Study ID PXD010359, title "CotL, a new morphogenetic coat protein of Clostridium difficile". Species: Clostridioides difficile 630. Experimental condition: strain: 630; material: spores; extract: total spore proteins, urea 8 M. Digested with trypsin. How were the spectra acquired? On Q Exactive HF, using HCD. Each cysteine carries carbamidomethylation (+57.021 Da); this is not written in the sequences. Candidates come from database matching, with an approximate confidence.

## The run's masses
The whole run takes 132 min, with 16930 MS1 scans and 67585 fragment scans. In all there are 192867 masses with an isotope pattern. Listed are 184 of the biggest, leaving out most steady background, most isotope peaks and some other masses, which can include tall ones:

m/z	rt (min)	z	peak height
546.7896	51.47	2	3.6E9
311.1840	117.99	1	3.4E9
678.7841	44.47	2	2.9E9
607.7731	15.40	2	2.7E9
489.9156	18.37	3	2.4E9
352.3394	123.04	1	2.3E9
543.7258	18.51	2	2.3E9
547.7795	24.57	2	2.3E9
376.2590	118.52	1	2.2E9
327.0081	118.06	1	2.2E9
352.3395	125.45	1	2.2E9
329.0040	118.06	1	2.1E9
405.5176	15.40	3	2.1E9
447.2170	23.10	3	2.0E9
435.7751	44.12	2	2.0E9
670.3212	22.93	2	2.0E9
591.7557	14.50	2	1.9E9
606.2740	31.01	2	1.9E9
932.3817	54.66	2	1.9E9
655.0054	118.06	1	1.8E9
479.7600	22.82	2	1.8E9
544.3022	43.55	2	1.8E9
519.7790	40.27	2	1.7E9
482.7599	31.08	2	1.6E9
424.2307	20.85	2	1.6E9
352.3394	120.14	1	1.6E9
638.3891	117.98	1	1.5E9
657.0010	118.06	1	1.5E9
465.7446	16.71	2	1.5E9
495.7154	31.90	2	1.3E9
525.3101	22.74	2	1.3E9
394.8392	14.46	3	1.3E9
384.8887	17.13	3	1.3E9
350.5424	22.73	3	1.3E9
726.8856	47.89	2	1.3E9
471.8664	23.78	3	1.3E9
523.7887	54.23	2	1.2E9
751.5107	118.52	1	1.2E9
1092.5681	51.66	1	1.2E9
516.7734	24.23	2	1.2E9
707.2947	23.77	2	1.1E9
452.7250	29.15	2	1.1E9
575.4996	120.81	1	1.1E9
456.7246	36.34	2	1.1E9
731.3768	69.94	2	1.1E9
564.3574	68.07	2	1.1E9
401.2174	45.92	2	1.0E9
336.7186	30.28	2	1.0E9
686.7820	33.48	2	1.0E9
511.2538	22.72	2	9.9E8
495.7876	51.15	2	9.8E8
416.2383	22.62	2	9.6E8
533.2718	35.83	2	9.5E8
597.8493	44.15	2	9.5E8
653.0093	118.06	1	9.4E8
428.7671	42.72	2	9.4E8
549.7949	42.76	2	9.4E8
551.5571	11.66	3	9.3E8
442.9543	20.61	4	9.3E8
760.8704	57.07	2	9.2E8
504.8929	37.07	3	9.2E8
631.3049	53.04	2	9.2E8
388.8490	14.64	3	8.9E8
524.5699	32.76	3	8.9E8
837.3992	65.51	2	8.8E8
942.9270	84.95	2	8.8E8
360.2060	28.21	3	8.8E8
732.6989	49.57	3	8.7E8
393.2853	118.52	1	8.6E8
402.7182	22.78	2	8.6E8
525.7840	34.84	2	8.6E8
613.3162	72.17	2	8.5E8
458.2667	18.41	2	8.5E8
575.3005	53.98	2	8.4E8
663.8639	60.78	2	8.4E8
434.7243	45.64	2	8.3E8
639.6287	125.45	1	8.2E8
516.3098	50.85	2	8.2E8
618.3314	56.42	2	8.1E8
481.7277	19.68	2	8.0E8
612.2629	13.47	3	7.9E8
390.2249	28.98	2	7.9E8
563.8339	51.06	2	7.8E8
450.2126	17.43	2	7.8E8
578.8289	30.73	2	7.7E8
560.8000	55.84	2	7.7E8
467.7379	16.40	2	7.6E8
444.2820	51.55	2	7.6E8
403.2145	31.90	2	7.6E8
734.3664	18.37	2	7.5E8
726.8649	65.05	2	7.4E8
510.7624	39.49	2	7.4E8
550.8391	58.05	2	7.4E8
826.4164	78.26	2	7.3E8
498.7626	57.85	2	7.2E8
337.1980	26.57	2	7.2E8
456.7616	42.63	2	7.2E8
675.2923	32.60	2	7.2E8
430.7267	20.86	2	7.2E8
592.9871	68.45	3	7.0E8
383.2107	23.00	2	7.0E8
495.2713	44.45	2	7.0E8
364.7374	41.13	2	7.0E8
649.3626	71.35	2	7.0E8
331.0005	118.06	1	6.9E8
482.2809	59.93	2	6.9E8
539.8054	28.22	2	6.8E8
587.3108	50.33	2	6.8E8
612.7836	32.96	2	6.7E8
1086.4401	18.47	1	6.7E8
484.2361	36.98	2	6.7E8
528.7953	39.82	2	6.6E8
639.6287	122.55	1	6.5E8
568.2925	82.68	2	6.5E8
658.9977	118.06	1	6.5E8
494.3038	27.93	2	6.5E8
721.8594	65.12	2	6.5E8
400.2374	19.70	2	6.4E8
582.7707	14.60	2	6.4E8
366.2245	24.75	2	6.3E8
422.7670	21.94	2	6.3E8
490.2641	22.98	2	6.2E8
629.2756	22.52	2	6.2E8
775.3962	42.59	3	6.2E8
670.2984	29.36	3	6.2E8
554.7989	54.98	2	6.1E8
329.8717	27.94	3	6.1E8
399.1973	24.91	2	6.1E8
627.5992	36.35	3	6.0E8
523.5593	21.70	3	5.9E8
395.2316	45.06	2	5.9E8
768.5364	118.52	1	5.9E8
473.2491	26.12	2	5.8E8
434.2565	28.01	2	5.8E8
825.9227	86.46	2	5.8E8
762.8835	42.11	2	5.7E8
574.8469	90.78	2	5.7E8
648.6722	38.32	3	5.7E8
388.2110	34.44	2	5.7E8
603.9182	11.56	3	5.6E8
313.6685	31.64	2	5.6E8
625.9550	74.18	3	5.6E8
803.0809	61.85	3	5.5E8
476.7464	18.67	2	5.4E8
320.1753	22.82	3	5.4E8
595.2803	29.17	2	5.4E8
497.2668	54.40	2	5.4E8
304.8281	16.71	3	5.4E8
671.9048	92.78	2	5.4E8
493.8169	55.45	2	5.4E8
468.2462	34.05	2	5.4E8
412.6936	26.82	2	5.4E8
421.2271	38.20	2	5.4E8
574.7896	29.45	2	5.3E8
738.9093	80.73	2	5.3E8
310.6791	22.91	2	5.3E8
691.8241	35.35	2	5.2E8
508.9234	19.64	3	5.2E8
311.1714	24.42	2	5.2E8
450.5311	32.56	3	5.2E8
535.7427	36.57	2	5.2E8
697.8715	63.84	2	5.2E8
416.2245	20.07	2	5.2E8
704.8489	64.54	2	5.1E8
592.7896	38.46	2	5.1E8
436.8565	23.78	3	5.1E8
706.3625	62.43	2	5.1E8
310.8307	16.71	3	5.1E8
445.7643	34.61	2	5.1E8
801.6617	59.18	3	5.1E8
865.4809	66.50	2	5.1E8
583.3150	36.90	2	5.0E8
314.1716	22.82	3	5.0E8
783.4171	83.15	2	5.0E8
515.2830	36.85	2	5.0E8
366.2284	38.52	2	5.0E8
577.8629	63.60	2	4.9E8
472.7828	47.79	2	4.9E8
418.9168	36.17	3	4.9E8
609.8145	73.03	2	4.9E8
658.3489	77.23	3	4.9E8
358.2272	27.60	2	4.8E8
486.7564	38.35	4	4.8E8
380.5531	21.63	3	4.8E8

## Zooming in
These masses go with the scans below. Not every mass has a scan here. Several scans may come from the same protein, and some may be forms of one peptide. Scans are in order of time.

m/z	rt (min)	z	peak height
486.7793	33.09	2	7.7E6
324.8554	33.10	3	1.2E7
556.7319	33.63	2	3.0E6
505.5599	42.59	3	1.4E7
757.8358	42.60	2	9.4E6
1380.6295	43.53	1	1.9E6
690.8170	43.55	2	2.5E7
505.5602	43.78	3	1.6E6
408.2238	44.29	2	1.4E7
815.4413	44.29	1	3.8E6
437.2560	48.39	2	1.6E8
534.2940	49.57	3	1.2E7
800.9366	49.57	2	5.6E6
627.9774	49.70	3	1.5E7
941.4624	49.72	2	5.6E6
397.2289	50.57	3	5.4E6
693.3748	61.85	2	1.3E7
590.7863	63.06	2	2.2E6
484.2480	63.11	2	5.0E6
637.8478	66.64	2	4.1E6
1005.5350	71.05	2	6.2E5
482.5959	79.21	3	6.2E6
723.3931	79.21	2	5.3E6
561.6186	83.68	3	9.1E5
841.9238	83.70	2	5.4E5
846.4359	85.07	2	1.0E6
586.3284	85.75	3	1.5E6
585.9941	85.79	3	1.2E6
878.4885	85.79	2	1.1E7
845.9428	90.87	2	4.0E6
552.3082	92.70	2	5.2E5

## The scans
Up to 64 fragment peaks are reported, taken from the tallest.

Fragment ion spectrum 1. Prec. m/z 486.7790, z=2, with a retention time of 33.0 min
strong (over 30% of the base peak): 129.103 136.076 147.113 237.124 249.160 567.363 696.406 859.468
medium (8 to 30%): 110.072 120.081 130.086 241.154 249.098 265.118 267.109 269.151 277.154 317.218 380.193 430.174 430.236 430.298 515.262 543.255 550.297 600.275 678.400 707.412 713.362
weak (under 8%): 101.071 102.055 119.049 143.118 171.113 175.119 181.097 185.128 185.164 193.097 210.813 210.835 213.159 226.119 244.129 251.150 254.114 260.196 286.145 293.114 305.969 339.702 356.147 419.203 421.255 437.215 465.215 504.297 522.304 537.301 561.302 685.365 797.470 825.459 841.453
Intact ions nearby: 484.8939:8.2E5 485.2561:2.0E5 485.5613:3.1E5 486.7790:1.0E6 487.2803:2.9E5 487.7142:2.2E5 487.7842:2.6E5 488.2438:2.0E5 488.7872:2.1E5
Fragment assignments: y1 +K at 147.113, y2 +I at 260.196, y3 +G at 317.218, y4 +I at 430.298, y5 +H at 567.363, y6 +E at 696.406, y7 +Y at 859.468, y7²⁺ at 430.236, b2 +IY at 277.154, b4 +EH at 543.255, b6 +IG at 713.362, y1-H2O at 129.103, y1-NH3 at 130.086, y6-H2O at 678.400, y6-H2O²⁺ at 339.702, y7-H2O at 841.453, a2 at 249.160, a4 at 515.262, a6 at 685.365, internal IG-CO at 143.118, internal IG at 171.113, internal EH-H2O at 249.098, internal HI at 251.150, internal YE-CO at 265.118, internal EH at 267.109, internal YE at 293.114, internal EHI at 380.193, internal HIGI at 421.255, internal YEH at 430.174, internal EHIG at 437.215, immonium E at 102.055, immonium H at 110.072, immonium Y at 136.076
Candidate: IYEHIGIK (0.99)
Protein: Methionine--tRNA ligase (metG, Q181D9)

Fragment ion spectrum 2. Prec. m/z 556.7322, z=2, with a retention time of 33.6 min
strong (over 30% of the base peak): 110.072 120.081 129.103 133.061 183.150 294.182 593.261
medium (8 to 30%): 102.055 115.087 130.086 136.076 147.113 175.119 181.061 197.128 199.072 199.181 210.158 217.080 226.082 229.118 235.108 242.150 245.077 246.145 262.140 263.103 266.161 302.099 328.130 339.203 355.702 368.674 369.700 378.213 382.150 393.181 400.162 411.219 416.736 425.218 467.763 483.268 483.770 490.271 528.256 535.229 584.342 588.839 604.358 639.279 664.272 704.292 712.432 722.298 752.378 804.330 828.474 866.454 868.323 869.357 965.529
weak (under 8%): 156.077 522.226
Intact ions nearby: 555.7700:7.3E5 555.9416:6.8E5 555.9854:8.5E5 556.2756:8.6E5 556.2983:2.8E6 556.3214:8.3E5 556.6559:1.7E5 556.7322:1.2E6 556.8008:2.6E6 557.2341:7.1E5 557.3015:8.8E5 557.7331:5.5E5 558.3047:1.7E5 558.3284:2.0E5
Fragment assignments: y1 +K at 147.113, y2 +D at 262.140, y3 +M at 393.181, y4 +E at 522.226, y5 +A at 593.261, y6 +E at 722.298, y1-H2O at 129.103, y1-NH3 at 130.086, y6-H2O at 704.292, b2-H2O at 226.082, a1 at 102.055, immonium F at 120.081
Candidate: ENFEAEMDK (0.99)
Protein: Methionine--tRNA ligase (metG, Q181D9)

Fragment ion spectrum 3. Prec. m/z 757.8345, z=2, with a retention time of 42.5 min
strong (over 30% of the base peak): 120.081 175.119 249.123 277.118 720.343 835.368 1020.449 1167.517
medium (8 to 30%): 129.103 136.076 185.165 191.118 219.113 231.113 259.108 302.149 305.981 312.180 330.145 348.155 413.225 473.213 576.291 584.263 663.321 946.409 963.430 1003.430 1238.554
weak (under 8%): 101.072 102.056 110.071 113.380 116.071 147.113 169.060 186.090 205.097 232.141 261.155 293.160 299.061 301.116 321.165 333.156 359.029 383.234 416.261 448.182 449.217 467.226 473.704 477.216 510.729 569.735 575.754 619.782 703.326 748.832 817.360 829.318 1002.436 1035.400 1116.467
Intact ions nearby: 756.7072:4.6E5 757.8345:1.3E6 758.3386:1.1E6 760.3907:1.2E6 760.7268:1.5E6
Fragment assignments: y1 +R at 175.119, y2 +H at 312.180, y3 +T at 413.225, y4 +Y at 576.291, y5 +S at 663.321, y6 +G at 720.343, y7 +D at 835.368, y8 +Q at 963.430, y9 +G at 1020.449, y9²⁺ at 510.729, y10 +F at 1167.517, y10²⁺ at 584.263, y11 +A at 1238.554, y11²⁺ at 619.782, b2 +EF at 277.118, b3 +A at 348.155, y7-H2O at 817.360, y8-NH3 at 946.409, y8-H2O²⁺ at 473.213, y8-NH3²⁺ at 473.704, y9-H2O at 1002.436, y9-NH3 at 1003.430, y10-NH3²⁺ at 575.754, b2-H2O at 259.108, b3-H2O at 330.145, b4-H2O at 477.216, a1 at 102.056, a2 at 249.123, parent-H2O²⁺ at 748.832, internal FA-CO at 191.118, internal FG at 205.097, internal FA at 219.113, internal GQD at 301.116, internal FGQ at 333.156, internal FGQD at 448.182, immonium Q at 101.072, immonium H at 110.071, immonium F at 120.081, immonium Y at 136.076
Candidate: EFAFGQDGSYTHR (0.99)
Protein: Methionine--tRNA ligase (metG, Q181D9)

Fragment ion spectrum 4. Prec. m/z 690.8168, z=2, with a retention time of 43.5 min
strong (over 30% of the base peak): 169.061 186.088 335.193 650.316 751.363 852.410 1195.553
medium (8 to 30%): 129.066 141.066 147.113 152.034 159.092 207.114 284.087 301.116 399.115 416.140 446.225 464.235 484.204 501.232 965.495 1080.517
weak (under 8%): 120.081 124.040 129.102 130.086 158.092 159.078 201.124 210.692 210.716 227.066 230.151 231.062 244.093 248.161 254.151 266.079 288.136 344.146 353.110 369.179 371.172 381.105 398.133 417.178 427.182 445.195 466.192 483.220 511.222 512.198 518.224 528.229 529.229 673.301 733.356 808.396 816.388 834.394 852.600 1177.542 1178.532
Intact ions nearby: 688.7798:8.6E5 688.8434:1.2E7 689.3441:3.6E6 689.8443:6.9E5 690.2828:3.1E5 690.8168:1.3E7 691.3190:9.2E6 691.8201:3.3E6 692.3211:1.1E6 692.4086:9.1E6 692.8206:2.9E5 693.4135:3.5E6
Fragment assignments: y1 +K at 147.113, y2 +T at 248.161, y3 +S at 335.193, y4 +E at 464.235, y5 +W at 650.316, y6 +T at 751.363, y7 +T at 852.410, y8 +I at 965.495, y9 +D at 1080.517, y10 +D at 1195.553, b2 +GQ at 186.088, b3 +D at 301.116, b4 +D at 416.140, b5 +I at 529.229, y1-H2O at 129.102, y1-NH3 at 130.086, y2-H2O at 230.151, y4-H2O at 446.225, y6-H2O at 733.356, y7-H2O at 834.394, y10-H2O at 1177.542, y10-NH3 at 1178.532, b2-NH3 at 169.061, b3-NH3 at 284.087, b4-H2O at 398.133, b4-NH3 at 399.115, b5-NH3 at 512.198, a2 at 158.092, a5 at 501.232, internal DD at 231.062, internal QD at 244.093, internal TW at 288.136, internal DDI at 344.146, internal TWE at 417.178, internal DDIT at 445.195, internal TTWE at 518.224, immonium W at 159.092
Candidate: GQDDITTWESTK (0.99)
Protein: Methionine--tRNA ligase (metG, Q181D9)

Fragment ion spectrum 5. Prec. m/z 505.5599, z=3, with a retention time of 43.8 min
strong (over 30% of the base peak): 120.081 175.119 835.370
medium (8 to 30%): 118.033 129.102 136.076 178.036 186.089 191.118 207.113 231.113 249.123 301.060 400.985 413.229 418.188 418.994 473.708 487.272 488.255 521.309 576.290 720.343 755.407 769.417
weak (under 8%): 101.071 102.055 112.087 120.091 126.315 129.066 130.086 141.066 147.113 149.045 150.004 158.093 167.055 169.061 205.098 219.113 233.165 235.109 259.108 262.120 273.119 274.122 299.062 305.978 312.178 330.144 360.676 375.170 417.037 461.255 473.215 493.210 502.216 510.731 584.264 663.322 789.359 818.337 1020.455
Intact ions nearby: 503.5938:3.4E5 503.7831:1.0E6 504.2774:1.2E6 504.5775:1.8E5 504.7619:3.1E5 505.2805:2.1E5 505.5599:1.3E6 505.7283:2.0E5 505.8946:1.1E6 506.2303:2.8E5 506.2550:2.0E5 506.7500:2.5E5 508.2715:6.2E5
Same neutral mass as scan 3, in a different charge state. Shared peaks include that scan's y3, y4, y5, y6, y7, y9, y9²⁺ and y10²⁺.
Fragment assignments: y1 +R at 175.119, y2 +H at 312.178, y3 +T at 413.229, y4 +Y at 576.290, y5 +S at 663.322, y6 +G at 720.343, y6²⁺ at 360.676, y7 +D at 835.370, y7²⁺ at 418.188, y9 +GQ at 1020.455, y9²⁺ at 510.731, y10²⁺ +F at 584.264, y1-NH3 at 158.093, y7-NH3 at 818.337, y8-H2O²⁺ at 473.215, y8-NH3²⁺ at 473.708, y9-NH3²⁺ at 502.216, b2-H2O at 259.108, b3-H2O at 330.144, a1 at 102.055, a2 at 249.123, internal GQ at 186.089, internal FA-CO at 191.118, internal FG at 205.098, internal FA at 219.113, immonium Q at 101.071, immonium R-NH3 at 112.087, immonium F at 120.081, immonium Y at 136.076
Candidate: EFAFGQDGSYTHR (0.99)
Protein: Methionine--tRNA ligase (metG, Q181D9)

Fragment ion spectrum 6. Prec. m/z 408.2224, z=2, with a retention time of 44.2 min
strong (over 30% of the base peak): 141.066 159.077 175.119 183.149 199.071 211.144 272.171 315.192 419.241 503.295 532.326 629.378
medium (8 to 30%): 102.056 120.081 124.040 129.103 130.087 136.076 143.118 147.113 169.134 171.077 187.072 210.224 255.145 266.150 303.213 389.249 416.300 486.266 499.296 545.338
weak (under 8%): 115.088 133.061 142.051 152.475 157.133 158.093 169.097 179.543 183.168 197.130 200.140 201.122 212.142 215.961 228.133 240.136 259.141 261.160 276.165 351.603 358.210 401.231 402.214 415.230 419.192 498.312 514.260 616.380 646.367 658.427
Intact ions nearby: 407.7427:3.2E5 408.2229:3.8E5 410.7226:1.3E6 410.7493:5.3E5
Fragment assignments: y1 +R at 175.119, y2 +P at 272.171, y3 +F at 419.241, y4 +L at 532.326, y5 +P at 629.378, y5²⁺ at 315.192, b2 +GE at 187.072, y1-NH3 at 158.093, y2-NH3 at 255.145, y3-H2O at 401.231, y3-NH3 at 402.214, a2 at 159.077, internal PL-CO at 183.149, internal PL at 211.144, internal LF at 261.160, internal PLF at 358.210, immonium E at 102.056, immonium F at 120.081
Candidate: GEPLFPR (0.99)
Protein: Methionine--tRNA ligase (metG, Q181D9)

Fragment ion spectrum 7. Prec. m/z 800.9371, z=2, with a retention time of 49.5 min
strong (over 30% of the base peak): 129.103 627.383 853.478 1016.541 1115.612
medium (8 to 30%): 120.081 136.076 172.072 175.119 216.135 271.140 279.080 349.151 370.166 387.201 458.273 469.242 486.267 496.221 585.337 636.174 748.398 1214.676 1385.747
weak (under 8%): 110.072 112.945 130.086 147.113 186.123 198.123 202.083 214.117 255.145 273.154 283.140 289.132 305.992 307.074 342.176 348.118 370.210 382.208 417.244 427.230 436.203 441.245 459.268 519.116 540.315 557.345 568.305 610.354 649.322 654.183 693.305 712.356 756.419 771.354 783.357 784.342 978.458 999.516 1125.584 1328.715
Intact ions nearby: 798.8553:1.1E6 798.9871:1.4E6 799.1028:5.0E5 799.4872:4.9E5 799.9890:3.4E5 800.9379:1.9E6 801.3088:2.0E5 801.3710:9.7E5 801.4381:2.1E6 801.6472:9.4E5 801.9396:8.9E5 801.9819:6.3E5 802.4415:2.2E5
Fragment assignments: y1 +R at 175.119, y3 +IE at 417.244, y5 +PI at 627.383, y6 +E at 756.419, y7 +P at 853.478, y8 +Y at 1016.541, y9 +V at 1115.612, y10 +V at 1214.676, y11 +N at 1328.715, y12 +G at 1385.747, b2 +SK at 216.135, b3 +G at 273.154, b4 +N at 387.201, b5 +V at 486.267, b6 +V at 585.337, b7 +Y at 748.398, y5-NH3 at 610.354, y8-NH3 at 999.516, b2-H2O at 198.123, b3-H2O at 255.145, b5-NH3 at 469.242, b6-NH3 at 568.305, a5 at 458.273, internal GN at 172.072, internal KG at 186.123, internal NV at 214.117, internal GNV at 271.140, internal GNVV at 370.210, immonium Y at 136.076
Candidate: SKGNVVYPEPIIER (0.99)
Protein: Methionine--tRNA ligase (metG, Q181D9)

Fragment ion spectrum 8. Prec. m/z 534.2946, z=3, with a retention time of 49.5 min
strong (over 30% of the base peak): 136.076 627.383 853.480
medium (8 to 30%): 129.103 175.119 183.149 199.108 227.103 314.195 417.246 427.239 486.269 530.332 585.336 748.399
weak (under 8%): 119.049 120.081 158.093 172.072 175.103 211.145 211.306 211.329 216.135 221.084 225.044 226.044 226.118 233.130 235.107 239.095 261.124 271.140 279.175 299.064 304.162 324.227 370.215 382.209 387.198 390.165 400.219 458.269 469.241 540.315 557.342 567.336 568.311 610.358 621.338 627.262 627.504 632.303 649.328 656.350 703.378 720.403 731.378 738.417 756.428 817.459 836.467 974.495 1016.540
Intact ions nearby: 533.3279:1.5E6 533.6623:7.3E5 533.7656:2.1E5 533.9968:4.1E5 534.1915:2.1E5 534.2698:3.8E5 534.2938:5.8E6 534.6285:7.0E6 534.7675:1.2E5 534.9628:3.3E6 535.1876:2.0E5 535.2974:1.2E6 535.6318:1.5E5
Same neutral mass as scan 7, in a different charge state and at about the same time. Shared peaks include scan 7's b6, b7, y1, y3, y5, y6, y7 and y8.
Fragment assignments: y1 +R at 175.119, y2 +E at 304.162, y3 +I at 417.246, y4 +I at 530.332, y5 +P at 627.383, y5²⁺ at 314.195, y6 +E at 756.428, y7 +P at 853.480, y7²⁺ at 427.239, y8 +Y at 1016.540, b2 +SK at 216.135, b4 +GN at 387.198, b5 +V at 486.269, b6 +V at 585.336, b7 +Y at 748.399, b9 +PE at 974.495, y1-NH3 at 158.093, y3-NH3 at 400.219, y5-NH3 at 610.358, y6-H2O at 738.417, y11-NH3²⁺ at 656.350, b2-NH3 at 199.108, b5-NH3 at 469.241, b6-NH3 at 568.311, b7-NH3 at 731.378, a6 at 557.342, a7 at 720.403, internal GN at 172.072, internal PI-CO at 183.149, internal PI at 211.145, internal PE at 227.103, internal YP-CO at 233.130, internal YP at 261.124, internal GNV at 271.140, internal PII at 324.227, internal YPE at 390.165, immonium Y at 136.076
Candidate: SKGNVVYPEPIIER (0.98)
Protein: Methionine--tRNA ligase (metG, Q181D9)

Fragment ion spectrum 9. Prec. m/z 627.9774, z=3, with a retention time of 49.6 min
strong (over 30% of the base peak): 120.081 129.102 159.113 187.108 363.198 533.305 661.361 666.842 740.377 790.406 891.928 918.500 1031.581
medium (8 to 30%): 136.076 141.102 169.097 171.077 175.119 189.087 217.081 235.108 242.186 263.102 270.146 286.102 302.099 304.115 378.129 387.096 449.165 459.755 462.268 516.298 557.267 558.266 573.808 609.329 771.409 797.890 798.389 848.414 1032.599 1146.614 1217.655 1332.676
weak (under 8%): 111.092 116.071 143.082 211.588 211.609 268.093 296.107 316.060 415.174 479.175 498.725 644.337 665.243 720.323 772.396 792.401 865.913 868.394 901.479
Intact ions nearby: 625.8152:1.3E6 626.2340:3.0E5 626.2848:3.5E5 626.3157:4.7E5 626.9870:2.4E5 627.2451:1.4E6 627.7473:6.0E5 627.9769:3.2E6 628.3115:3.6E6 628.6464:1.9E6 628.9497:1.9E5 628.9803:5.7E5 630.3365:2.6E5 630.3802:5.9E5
Fragment assignments: y1 +R at 175.119, y3 +ST at 363.198, y4 +V at 462.268, y5 +A at 533.305, y6 +Q at 661.361, y7 +E at 790.406, y8 +K at 918.500, y8²⁺ at 459.755, y9 +L at 1031.581, y9²⁺ at 516.298, y10 +D at 1146.614, y10²⁺ at 573.808, y11 +A at 1217.655, y11²⁺ at 609.329, y12 +D at 1332.676, y12²⁺ at 666.842, y13²⁺ +F at 740.377, y14²⁺ +D at 797.890, y15²⁺ +T at 848.414, y16²⁺ +S at 891.928, b2 +VS at 187.108, y6-NH3 at 644.337, y7-H2O at 772.396, y8-NH3 at 901.479, b2-H2O at 169.097, b3-H2O at 270.146, a2 at 159.113, internal ST-H2O at 171.077, internal ST at 189.087, internal TD at 217.081, internal DF-CO at 235.108, internal LK at 242.186, internal DF at 263.102, internal STD-H2O at 286.102, internal DAD at 302.099, internal STD at 304.115, internal DFD at 378.129, internal DFDA at 449.165, internal TDFD at 479.175, immonium F at 120.081, y14²⁺ M+1 at 798.389
Candidate: VSTDFDADLKEQAVSTR (0.99)
Protein: Methionine--tRNA ligase (metG, Q181D9)

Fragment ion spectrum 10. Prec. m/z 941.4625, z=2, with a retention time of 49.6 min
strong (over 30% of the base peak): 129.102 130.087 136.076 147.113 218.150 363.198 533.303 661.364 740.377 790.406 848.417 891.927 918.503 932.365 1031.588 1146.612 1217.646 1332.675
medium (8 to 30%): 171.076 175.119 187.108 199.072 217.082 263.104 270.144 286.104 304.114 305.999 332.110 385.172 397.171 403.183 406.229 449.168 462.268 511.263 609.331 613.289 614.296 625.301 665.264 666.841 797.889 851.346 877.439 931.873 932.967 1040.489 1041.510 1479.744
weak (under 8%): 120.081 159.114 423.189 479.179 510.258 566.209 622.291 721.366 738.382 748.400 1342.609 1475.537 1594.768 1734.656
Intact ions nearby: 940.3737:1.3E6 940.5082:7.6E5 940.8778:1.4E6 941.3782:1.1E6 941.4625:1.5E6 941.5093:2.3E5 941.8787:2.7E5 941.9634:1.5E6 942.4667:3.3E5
The same neutral mass as scan 9, in a different charge state and at about the same time. Recurring here: scan 9's y11, y11²⁺, y12, y12²⁺, y13²⁺, y14²⁺, y15²⁺ and y16²⁺.
Fragment assignments: y1 +R at 175.119, y3 +ST at 363.198, y4 +V at 462.268, y5 +A at 533.303, y6 +Q at 661.364, y7 +E at 790.406, y8 +K at 918.503, y9 +L at 1031.588, y10 +D at 1146.612, y11 +A at 1217.646, y11²⁺ at 609.331, y12 +D at 1332.675, y12²⁺ at 666.841, y13 +F at 1479.744, y13²⁺ at 740.377, y14 +D at 1594.768, y14²⁺ at 797.889, y15²⁺ +T at 848.417, y16²⁺ +S at 891.927, b2 +VS at 187.108, b4 +TD at 403.183, b8 at 851.346, b3-H2O at 270.144, b4-H2O at 385.172, a2 at 159.114, internal TD-H2O at 199.072, internal TD at 217.082, internal DF at 263.104, internal STD-H2O at 286.104, internal STD at 304.114, internal DFDA at 449.168, internal TDFD at 479.179, immonium F at 120.081
Candidate: VSTDFDADLKEQAVSTR (0.99)
Protein: Methionine--tRNA ligase (metG, Q181D9)

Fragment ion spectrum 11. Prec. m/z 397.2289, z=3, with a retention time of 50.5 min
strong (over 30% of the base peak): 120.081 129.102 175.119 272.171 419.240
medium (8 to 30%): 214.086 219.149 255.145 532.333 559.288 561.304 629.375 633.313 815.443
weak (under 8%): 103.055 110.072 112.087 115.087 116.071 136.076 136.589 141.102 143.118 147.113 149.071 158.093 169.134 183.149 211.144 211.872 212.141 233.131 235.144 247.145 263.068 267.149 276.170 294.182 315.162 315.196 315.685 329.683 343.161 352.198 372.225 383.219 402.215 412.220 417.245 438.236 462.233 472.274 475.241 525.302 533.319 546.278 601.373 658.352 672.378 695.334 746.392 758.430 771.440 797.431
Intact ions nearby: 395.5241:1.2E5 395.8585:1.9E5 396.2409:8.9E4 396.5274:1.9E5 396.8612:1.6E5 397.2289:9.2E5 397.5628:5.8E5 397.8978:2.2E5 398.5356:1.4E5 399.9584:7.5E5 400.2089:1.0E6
Compared with scan 6, the neutral mass is about 374.23 Da heavier. Recurring here: that scan's y1, y2, y3, y4, y5 and y5²⁺. Shifted by that mass: that scan's b2 to 561.304 (b5 here).
Fragment assignments: y1 +R at 175.119, y2 +P at 272.171, y2²⁺ at 136.589, y3 +F at 419.240, y4 +L at 532.333, y5 +P at 629.375, y5²⁺ at 315.196, y6 +E at 758.430, y7 +G at 815.443, y8²⁺ +K at 472.274, b2 +VF at 247.145, b5 +KGE at 561.304, b6 +P at 658.352, b6²⁺ at 329.683, b7 +L at 771.440, y1-NH3 at 158.093, y2-NH3 at 255.145, y3-NH3 at 402.215, y7-H2O at 797.431, a2 at 219.149, internal PL-CO at 183.149, internal PL at 211.144, internal FK at 276.170, internal KGEP at 412.220, internal FKGE at 462.233, immonium R-NH3 at 112.087, immonium F at 120.081
Candidate: VFKGEPLFPR (0.99)
Protein: Methionine--tRNA ligase (metG, Q181D9)

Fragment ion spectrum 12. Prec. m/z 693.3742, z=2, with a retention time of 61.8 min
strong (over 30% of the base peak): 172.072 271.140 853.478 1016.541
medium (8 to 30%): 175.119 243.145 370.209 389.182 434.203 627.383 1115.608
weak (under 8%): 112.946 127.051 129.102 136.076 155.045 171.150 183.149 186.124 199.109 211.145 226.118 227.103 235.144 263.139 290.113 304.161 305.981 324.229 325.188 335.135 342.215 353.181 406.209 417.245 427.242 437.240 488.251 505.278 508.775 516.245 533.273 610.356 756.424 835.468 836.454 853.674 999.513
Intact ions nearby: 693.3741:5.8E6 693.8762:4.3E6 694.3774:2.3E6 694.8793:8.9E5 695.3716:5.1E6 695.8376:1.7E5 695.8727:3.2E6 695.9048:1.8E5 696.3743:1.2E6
Compared with scan 7, the neutral mass is about 215.13 Da lighter. Shared peaks include that scan's y1, y3, y5, y6, y7, y8 and y9. Moved by the same mass: scan 7's b4 to 172.072 (b2 here), b5 to 271.140 (b3 here), b6 to 370.209 (b4 here), b7 to 533.273 (b5 here).
Fragment assignments: y1 +R at 175.119, y2 +E at 304.161, y3 +I at 417.245, y5 +PI at 627.383, y6 +E at 756.424, y7 +P at 853.478, y7²⁺ at 427.242, y8 +Y at 1016.541, y8²⁺ at 508.775, y9 +V at 1115.608, b2 +GN at 172.072, b3 +V at 271.140, b4 +V at 370.209, b5 +Y at 533.273, y5-NH3 at 610.356, y7-H2O at 835.468, y7-NH3 at 836.454, y8-NH3 at 999.513, b2-NH3 at 155.045, b4-NH3 at 353.181, b5-NH3 at 516.245, a3 at 243.145, a4 at 342.215, a5 at 505.278, internal PI-CO at 183.149, internal PE-CO at 199.109, internal PI at 211.145, internal PE at 227.103, internal VY-CO at 235.144, internal VY at 263.139, internal PII at 324.229, internal PEPI at 437.240, immonium Y at 136.076
Candidate: GNVVYPEPIIER (0.99)
Protein: Methionine--tRNA ligase (metG, Q181D9)

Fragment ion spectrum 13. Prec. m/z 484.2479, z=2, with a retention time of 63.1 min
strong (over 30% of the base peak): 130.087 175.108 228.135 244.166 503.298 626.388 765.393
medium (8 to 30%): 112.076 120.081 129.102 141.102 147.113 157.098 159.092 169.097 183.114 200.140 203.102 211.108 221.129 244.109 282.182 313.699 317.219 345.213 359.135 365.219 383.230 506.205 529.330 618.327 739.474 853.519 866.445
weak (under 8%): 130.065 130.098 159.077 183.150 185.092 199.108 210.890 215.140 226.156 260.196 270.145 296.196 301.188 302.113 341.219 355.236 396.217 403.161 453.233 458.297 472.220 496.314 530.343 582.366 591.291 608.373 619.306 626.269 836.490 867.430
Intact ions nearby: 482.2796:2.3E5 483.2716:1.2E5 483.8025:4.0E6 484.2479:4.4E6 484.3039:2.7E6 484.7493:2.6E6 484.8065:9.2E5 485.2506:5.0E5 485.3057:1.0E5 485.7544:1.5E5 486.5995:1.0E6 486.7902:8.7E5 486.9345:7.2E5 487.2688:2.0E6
Fragment assignments: y1 +K at 147.113, y2 +I at 260.196, y3 +G at 317.219, y4 +W at 503.298, y5 +D at 618.327, y6 +F at 765.393, y7 +T at 866.445, b2 +TT at 203.102, y1-H2O at 129.102, y1-NH3 at 130.087, b2-H2O at 185.092, a2 at 175.108, internal DWG at 359.135, internal DWGI at 472.220, internal FDWG at 506.205, immonium F at 120.081, immonium W at 159.092
Candidate: TTFDWGIK (0.99)
Protein: Methionine--tRNA ligase (metG, Q181D9)
Another precursor seems to contribute: INLPAITPK, 2+, precursor 483.80. Ions: b2 at 228.135, y2 at 244.166, b3 at 341.219, y3 at 345.213, y4 at 458.297, y6 at 626.388, y7 at 739.474, y8 at 853.519

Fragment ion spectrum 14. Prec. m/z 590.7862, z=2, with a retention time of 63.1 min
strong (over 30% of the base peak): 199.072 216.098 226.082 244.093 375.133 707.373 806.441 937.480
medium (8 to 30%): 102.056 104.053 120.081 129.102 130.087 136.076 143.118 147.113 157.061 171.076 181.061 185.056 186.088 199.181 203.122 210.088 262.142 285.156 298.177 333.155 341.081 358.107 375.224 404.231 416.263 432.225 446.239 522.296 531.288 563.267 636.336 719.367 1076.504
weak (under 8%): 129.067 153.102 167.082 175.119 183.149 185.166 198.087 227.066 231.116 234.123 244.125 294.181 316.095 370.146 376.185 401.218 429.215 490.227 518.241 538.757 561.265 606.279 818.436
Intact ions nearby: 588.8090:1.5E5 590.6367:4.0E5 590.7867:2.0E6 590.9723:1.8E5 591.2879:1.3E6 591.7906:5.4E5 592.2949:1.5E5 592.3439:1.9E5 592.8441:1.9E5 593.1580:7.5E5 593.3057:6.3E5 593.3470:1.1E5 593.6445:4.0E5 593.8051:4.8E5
Fragment assignments: y1 +K at 147.113, y2 +D at 262.142, y3 +L at 375.224, y4 +F at 522.296, y5 +N at 636.336, y6 +A at 707.373, y7 +V at 806.441, y8 +M at 937.480, b2 +NE at 244.093, b3 +M at 375.133, y1-H2O at 129.102, y1-NH3 at 130.087, b2-H2O at 226.082, b2-NH3 at 227.066, b3-NH3 at 358.107, a2 at 216.098, internal AN at 186.088, internal MV-CO at 203.122, internal MV at 231.116, internal VAN at 285.156, internal ANF at 333.155, internal FLD at 376.185, internal VANF at 432.225, internal ANFL at 446.239, internal NFLD at 490.227, immonium E at 102.056, immonium M at 104.053, immonium F at 120.081
Candidate: NEMVANFLDK (0.99)
Protein: Methionine--tRNA ligase (metG, Q181D9)

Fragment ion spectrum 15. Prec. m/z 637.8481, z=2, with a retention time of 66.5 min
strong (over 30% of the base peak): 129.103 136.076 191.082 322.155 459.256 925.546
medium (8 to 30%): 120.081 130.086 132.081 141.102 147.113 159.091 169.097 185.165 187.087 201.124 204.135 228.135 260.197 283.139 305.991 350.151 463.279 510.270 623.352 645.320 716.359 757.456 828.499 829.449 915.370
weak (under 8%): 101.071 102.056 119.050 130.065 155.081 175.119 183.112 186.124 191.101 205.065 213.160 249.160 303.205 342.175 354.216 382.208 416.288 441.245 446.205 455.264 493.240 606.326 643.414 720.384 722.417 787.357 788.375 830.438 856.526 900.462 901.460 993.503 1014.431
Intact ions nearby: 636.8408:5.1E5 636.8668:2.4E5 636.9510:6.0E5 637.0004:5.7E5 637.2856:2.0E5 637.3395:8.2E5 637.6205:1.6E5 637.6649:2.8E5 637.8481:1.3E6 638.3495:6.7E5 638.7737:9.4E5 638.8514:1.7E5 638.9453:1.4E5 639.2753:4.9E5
Fragment assignments: y1 +K at 147.113, y2 +G at 204.135, y3 +V at 303.205, y4 +I at 416.288, y6 +VQ at 643.414, y7 +N at 757.456, y8 +A at 828.499, y9 +P at 925.546, y9²⁺ at 463.279, b2 +YW at 350.151, y1-H2O at 129.103, y1-NH3 at 130.086, y2-H2O at 186.124, a2 at 322.155, internal PAN at 283.139, internal NVQ at 342.175, internal PANV at 382.208, internal NVQI at 455.264, internal PANVQ at 510.270, internal PANVQI at 623.352, immonium Q at 101.071, immonium Y at 136.076, immonium W at 159.091
Candidate: YWPANVQIVGK (0.99)
Protein: Methionine--tRNA ligase (metG, Q181D9)

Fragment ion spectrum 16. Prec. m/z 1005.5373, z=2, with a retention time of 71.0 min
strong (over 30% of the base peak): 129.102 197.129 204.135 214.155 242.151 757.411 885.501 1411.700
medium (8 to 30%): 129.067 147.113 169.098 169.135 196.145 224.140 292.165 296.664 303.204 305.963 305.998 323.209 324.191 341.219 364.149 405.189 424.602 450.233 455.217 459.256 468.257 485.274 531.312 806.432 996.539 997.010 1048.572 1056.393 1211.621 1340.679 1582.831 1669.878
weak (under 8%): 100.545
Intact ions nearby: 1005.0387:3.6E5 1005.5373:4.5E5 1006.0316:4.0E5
Fragment assignments: y1 +K at 147.113, y2 +G at 204.135, y3 +V at 303.204, y5 +DL at 531.312, y7 +PE at 757.411, y8 +K at 885.501, y9 +Y at 1048.572, y11 +EY at 1340.679, b2 +QI at 242.151, b3 +V at 341.219, b5 +SG at 485.274, y1-H2O at 129.102, b2-H2O at 224.140, b3-H2O at 323.209, b3-NH3 at 324.191, a2 at 214.155, internal YK at 292.165, internal AEY at 364.149, internal PEDL at 455.217
Candidate: QIVSGIAEYYKPEDLVGK as its M+1 isotope (0.99)
Protein: Methionine--tRNA ligase (metG, Q181D9)

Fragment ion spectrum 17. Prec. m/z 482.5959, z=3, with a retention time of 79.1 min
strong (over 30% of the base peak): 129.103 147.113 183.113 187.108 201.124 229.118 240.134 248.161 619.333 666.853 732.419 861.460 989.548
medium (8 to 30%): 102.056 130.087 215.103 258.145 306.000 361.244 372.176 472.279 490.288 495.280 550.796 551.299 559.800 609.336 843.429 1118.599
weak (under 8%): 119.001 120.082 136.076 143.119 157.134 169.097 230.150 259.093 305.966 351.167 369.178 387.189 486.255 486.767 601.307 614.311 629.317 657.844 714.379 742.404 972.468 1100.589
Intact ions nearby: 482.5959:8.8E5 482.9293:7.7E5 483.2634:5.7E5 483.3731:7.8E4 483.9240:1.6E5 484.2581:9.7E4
Fragment assignments: y1 +K at 147.113, y2 +T at 248.161, y3 +L at 361.244, y4 +E at 490.288, y5 +E at 619.333, y6 +I at 732.419, y7 +E at 861.460, y8 +K at 989.548, y8²⁺ at 495.280, y9 +E at 1118.599, y9²⁺ at 559.800, y10²⁺ +V at 609.336, y11²⁺ +D at 666.853, b2 +LD at 229.118, b6 at 714.379, y1-H2O at 129.103, y1-NH3 at 130.087, y2-H2O at 230.150, y4-H2O at 472.279, y8-NH3²⁺ at 486.767, y9-H2O at 1100.589, y9-H2O²⁺ at 550.796, y11-H2O²⁺ at 657.844, a2 at 201.124, internal DV-CO at 187.108, internal DV at 215.103, internal EK-H2O at 240.134, internal EK at 258.145, internal EE at 259.093, internal EKE-H2O at 369.178, internal EIE at 372.176, internal EKE at 387.189, internal VEKE at 486.255, immonium E at 102.056
Candidate: LDVEKEIEELTK (0.99)
Protein: Methionine--tRNA ligase (metG, Q181D9)

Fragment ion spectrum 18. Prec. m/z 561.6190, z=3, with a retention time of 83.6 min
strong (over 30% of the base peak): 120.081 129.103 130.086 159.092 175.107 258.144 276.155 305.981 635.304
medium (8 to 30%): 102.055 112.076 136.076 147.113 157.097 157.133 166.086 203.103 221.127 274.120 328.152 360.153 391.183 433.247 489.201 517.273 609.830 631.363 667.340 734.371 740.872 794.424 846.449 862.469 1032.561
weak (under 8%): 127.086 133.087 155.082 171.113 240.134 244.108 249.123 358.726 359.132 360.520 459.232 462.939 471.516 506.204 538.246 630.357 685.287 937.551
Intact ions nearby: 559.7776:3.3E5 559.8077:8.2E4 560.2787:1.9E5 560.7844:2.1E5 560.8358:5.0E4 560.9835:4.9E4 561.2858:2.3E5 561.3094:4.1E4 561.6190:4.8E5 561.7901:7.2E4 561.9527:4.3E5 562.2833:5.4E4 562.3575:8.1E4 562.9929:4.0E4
Compared with scan 13, this peptide measures about 715.35 Da heavier. Shared peaks include that scan's b2 and y1. Moved by the same mass: that scan's y3 to 1032.561 (y9 here).
Fragment assignments: y1 +K at 147.113, y2 +E at 276.155, y3 +D at 391.183, y4 +F at 538.246, y5 +P at 635.304, y6 +V at 734.371, y7 +K at 862.469, y9 +GI at 1032.561, y10²⁺ +W at 609.830, y11²⁺ +D at 667.340, y12²⁺ +F at 740.872, b2 +TT at 203.103, y1-H2O at 129.103, y1-NH3 at 130.086, y2-H2O at 258.144, a2 at 175.107, internal GI at 171.113, internal TF-CO at 221.127, internal WG at 244.108, internal TF at 249.123, internal PFD at 360.153, internal PFDE at 489.201, internal FDWG at 506.204, immonium E at 102.055, immonium F at 120.081, immonium W at 159.092
Candidate: TTFDWGIKVPFDEK (0.99)
Protein: Methionine--tRNA ligase (metG, Q181D9)

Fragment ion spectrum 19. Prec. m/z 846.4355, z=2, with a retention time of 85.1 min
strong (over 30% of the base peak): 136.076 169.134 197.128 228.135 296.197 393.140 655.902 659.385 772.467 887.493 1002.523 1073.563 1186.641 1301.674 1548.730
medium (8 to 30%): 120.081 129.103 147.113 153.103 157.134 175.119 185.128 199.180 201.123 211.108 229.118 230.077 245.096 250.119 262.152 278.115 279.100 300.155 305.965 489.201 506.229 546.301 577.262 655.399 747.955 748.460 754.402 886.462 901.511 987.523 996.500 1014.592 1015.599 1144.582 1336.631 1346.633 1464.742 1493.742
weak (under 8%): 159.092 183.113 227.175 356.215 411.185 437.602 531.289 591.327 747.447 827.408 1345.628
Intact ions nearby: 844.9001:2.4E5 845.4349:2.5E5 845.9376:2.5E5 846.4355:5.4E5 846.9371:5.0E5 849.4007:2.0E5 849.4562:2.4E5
Fragment assignments: y1 +R at 175.119, y2 +S at 262.152, y6 at 659.385, y7 +L at 772.467, y8 +D at 887.493, y9 +N(+0.98) at 1002.523, y10 +A at 1073.563, y11 +L at 1186.641, y12 +D at 1301.674, y13 +Y at 1464.742, b2 +IN at 228.135, b4 +YD at 506.229, b2-NH3 at 211.108, b4-NH3 at 489.201, internal LA-CO at 157.134, internal IS-H2O at 183.113, internal LA at 185.128, internal LI-CO at 199.180, internal IS at 201.123, internal LI at 227.175, internal DL at 229.118, internal NY-CO at 250.119, internal NY at 278.115, internal YD at 279.100, internal DLA at 300.155, internal NYD at 393.140, immonium Y at 136.076
Candidate: INYDLAN(+0.98)DLGNLISR (0.99)
Protein: Methionine--tRNA ligase (metG, Q181D9)

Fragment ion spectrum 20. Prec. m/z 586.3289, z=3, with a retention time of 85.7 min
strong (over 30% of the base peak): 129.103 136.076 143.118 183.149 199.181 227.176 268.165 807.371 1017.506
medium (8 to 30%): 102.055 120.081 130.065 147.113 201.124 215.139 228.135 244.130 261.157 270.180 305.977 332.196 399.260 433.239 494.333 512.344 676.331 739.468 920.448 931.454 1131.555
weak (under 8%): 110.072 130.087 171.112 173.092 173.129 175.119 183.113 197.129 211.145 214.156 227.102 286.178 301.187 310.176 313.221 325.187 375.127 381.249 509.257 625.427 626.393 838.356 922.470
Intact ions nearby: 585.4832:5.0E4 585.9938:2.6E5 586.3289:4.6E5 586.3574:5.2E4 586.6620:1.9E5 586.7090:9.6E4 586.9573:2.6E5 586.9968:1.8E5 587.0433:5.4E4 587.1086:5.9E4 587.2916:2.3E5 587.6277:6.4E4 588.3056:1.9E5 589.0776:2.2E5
Fragment assignments: y1 +K at 147.113, y2 +N at 261.157, y3 +A at 332.196, y4 +T at 433.239, y6 +NE at 676.331, y7 +M at 807.371, y8 +I at 920.448, y9 +P at 1017.506, y9²⁺ at 509.257, y10 +N at 1131.555, b2 +II at 227.176, b4 +AT at 399.260, b5 +L at 512.344, b6 +I at 625.427, b7 +N at 739.468, y1-H2O at 129.103, y1-NH3 at 130.087, y2-NH3 at 244.130, b4-H2O at 381.249, b5-H2O at 494.333, a2 at 199.181, internal AT at 173.092, internal PI-CO at 183.149, internal TL-H2O at 197.129, internal PI at 211.145, internal TL at 215.139, internal IN at 228.135, internal IAT-H2O at 268.165, internal IAT at 286.178, internal INP at 325.187, immonium E at 102.055
Candidate: IIATLINPIMNETANK as its M+1 isotope (0.99)
Protein: Methionine--tRNA ligase (metG, Q181D9)

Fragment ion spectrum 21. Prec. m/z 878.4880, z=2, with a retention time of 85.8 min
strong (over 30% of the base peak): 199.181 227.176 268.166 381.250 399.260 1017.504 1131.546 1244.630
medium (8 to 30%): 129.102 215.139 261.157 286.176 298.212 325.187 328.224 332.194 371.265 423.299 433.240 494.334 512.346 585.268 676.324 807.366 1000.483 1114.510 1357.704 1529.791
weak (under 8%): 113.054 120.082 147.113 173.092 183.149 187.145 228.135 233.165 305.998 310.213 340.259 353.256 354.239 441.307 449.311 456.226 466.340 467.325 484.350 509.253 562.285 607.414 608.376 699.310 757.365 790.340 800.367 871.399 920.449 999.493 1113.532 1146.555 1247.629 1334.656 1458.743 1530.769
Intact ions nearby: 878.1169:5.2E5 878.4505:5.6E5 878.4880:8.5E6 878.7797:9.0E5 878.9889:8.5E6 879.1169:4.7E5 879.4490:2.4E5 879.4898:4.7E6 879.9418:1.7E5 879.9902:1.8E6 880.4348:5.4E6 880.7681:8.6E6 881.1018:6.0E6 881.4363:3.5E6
Fragment assignments: y1 +K at 147.113, y2 +N at 261.157, y3 +A at 332.194, y4 +T at 433.240, y5 +E at 562.285, y6 +N at 676.324, y7 +M at 807.366, y8 +I at 920.449, y9 +P at 1017.504, y9²⁺ at 509.253, y10 +N at 1131.546, y11 +I at 1244.630, y12 +L at 1357.704, y13 +T at 1458.743, y14 +A at 1529.791, b2 +II at 227.176, b3 +A at 298.212, b4 +T at 399.260, b5 +L at 512.346, y1-H2O at 129.102, y7-NH3 at 790.340, y9-H2O at 999.493, y9-NH3 at 1000.483, y10-H2O at 1113.532, y10-NH3 at 1114.510, b4-H2O at 381.250, b5-H2O at 494.334, b6-H2O at 607.414, a2 at 199.181, a4 at 371.265, a5 at 484.350, internal AT at 173.092, internal TL-CO at 187.145, internal TL at 215.139, internal IN at 228.135, internal IAT-H2O at 268.166, internal IAT at 286.176, internal TLI-H2O at 310.213, internal INP at 325.187, internal TLI at 328.224, internal NPIM at 456.226, internal PIMNE at 585.268
Candidate: IIATLINPIMNETANK (0.99)
Protein: Methionine--tRNA ligase (metG, Q181D9)

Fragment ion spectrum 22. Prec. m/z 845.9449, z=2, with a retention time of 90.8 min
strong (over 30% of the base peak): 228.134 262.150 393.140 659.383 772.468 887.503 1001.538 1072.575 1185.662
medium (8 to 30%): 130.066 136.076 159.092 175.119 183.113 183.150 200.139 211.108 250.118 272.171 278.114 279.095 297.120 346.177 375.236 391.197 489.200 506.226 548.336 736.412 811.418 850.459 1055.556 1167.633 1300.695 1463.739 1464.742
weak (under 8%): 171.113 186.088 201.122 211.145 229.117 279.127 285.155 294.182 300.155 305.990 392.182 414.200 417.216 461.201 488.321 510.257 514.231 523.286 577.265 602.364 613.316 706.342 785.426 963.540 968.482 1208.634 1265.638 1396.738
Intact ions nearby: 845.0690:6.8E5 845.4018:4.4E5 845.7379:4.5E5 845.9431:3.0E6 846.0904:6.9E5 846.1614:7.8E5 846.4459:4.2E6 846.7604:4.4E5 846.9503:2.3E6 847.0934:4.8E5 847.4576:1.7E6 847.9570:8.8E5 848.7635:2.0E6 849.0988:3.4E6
Against scan 19, this peptide measures about 0.98 Da lighter. Recurring here: scan 19's b2, b4, y1, y2, y6, y7 and y8. Shifted by that mass: that scan's y9 to 1001.538, y10 to 1072.575, y11 to 1185.662, y12 to 1300.695, y13 to 1463.739.
Fragment assignments: y1 +R at 175.119, y2 +S at 262.150, y3 +I at 375.236, y4 +L at 488.321, y5 +N at 602.364, y6 +G at 659.383, y7 +L at 772.468, y8 +D at 887.503, y9 +N at 1001.538, y10 +A at 1072.575, y11 +L at 1185.662, y12 +D at 1300.695, y13 +Y at 1463.739, b2 +IN at 228.134, b3 +Y at 391.197, b4 +D at 506.226, y10-NH3 at 1055.556, y11-H2O at 1167.633, b2-NH3 at 211.108, b4-NH3 at 489.200, a2 at 200.139, internal LG at 171.113, internal IS-H2O at 183.113, internal AN at 186.088, internal IS at 201.122, internal DL at 229.117, internal NY-CO at 250.118, internal NY at 278.114, internal YD at 279.095, internal LGN at 285.155, internal DLA at 300.155, internal YDL at 392.182, internal NYD at 393.140, internal DLAN at 414.200, immonium Y at 136.076, y13 M+1 at 1464.742
Candidate: INYDLANDLGNLISR (0.99)
Protein: Methionine--tRNA ligase (metG, Q181D9)

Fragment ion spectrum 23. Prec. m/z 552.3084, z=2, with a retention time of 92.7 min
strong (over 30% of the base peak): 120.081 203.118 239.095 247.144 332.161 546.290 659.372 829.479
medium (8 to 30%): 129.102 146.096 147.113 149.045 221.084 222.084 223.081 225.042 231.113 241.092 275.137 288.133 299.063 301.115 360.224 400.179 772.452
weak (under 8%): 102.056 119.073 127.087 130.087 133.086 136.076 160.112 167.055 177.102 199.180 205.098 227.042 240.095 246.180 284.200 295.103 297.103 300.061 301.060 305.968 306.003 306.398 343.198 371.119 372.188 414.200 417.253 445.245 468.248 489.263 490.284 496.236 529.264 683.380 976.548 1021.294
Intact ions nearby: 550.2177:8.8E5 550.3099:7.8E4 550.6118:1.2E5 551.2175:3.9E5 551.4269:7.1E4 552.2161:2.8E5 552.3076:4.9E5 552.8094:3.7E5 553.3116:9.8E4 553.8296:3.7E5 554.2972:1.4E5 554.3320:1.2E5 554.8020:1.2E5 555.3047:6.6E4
Fragment assignments: y1 +K at 147.113, y2 +V at 246.180, y3 +N at 360.224, y4 +E at 489.263, y5 +G at 546.290, y6 +I at 659.372, y7 +L at 772.452, y8 +G at 829.479, y9 +F at 976.548, b2 +(+26.02)-TF at 275.137, b3 +G at 332.161, b4 +L at 445.245, y1-H2O at 129.102, y1-NH3 at 130.087, y3-NH3 at 343.198, y5-NH3 at 529.264, a2 at 247.144, a4 at 417.253, internal FG-CO at 177.102, internal FG at 205.098, internal GEN at 301.115, internal IGEN at 414.200, immonium E at 102.056, immonium F at 120.081
Candidate: (+26.02)-TFGLIGENVK (0.85)
Protein: Methionine--tRNA ligase (metG, Q181D9)

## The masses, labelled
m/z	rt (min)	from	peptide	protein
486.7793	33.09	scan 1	IYEHIGIK	metG
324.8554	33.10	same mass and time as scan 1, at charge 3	IYEHIGIK	metG
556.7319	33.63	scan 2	ENFEAEMDK	metG
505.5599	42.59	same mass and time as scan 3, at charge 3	EFAFGQDGSYTHR	metG
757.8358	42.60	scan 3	EFAFGQDGSYTHR	metG
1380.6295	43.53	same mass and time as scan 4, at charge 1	GQDDITTWESTK	metG
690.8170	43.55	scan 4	GQDDITTWESTK	metG
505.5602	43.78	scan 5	EFAFGQDGSYTHR	metG
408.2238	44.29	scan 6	GEPLFPR	metG
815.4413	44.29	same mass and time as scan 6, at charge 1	GEPLFPR	metG
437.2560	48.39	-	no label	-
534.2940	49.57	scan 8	SKGNVVYPEPIIER	metG
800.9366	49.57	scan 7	SKGNVVYPEPIIER	metG
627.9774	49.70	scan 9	VSTDFDADLKEQAVSTR	metG
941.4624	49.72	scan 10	VSTDFDADLKEQAVSTR	metG
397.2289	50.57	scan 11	VFKGEPLFPR	metG
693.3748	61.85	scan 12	GNVVYPEPIIER	metG
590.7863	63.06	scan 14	NEMVANFLDK	metG
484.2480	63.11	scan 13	TTFDWGIK	metG
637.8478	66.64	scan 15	YWPANVQIVGK	metG
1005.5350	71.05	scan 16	QIVSGIAEYYKPEDLVGK as its M+1 isotope	metG
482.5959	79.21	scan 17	LDVEKEIEELTK	metG
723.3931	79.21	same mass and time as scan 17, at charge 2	LDVEKEIEELTK	metG
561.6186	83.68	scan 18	TTFDWGIKVPFDEK	metG
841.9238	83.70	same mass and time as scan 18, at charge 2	TTFDWGIKVPFDEK	metG
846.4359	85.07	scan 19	INYDLAN(+0.98)DLGNLISR	metG
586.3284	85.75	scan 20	IIATLINPIMNETANK as its M+1 isotope	metG
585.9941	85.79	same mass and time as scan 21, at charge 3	IIATLINPIMNETANK	metG
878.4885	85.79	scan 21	IIATLINPIMNETANK	metG
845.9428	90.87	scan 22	INYDLANDLGNLISR	metG
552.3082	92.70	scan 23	(+26.02)-TFGLIGENVK	metG

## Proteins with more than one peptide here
- Scans 1, 2, 3, 4, 5, 6, 7, 8, 9, 10, 11, 12, 13, 14, 15, 16, 17, 18, 19, 20, 21, 22 and 23: 18 peptides of Methionine--tRNA ligase (metG, Q181D9). These scans cover residues 189-198, 208-221, 251-261, 302-315, 328-340, 346-360, 378-403, 455-522 and 581-598 of its 645 residues.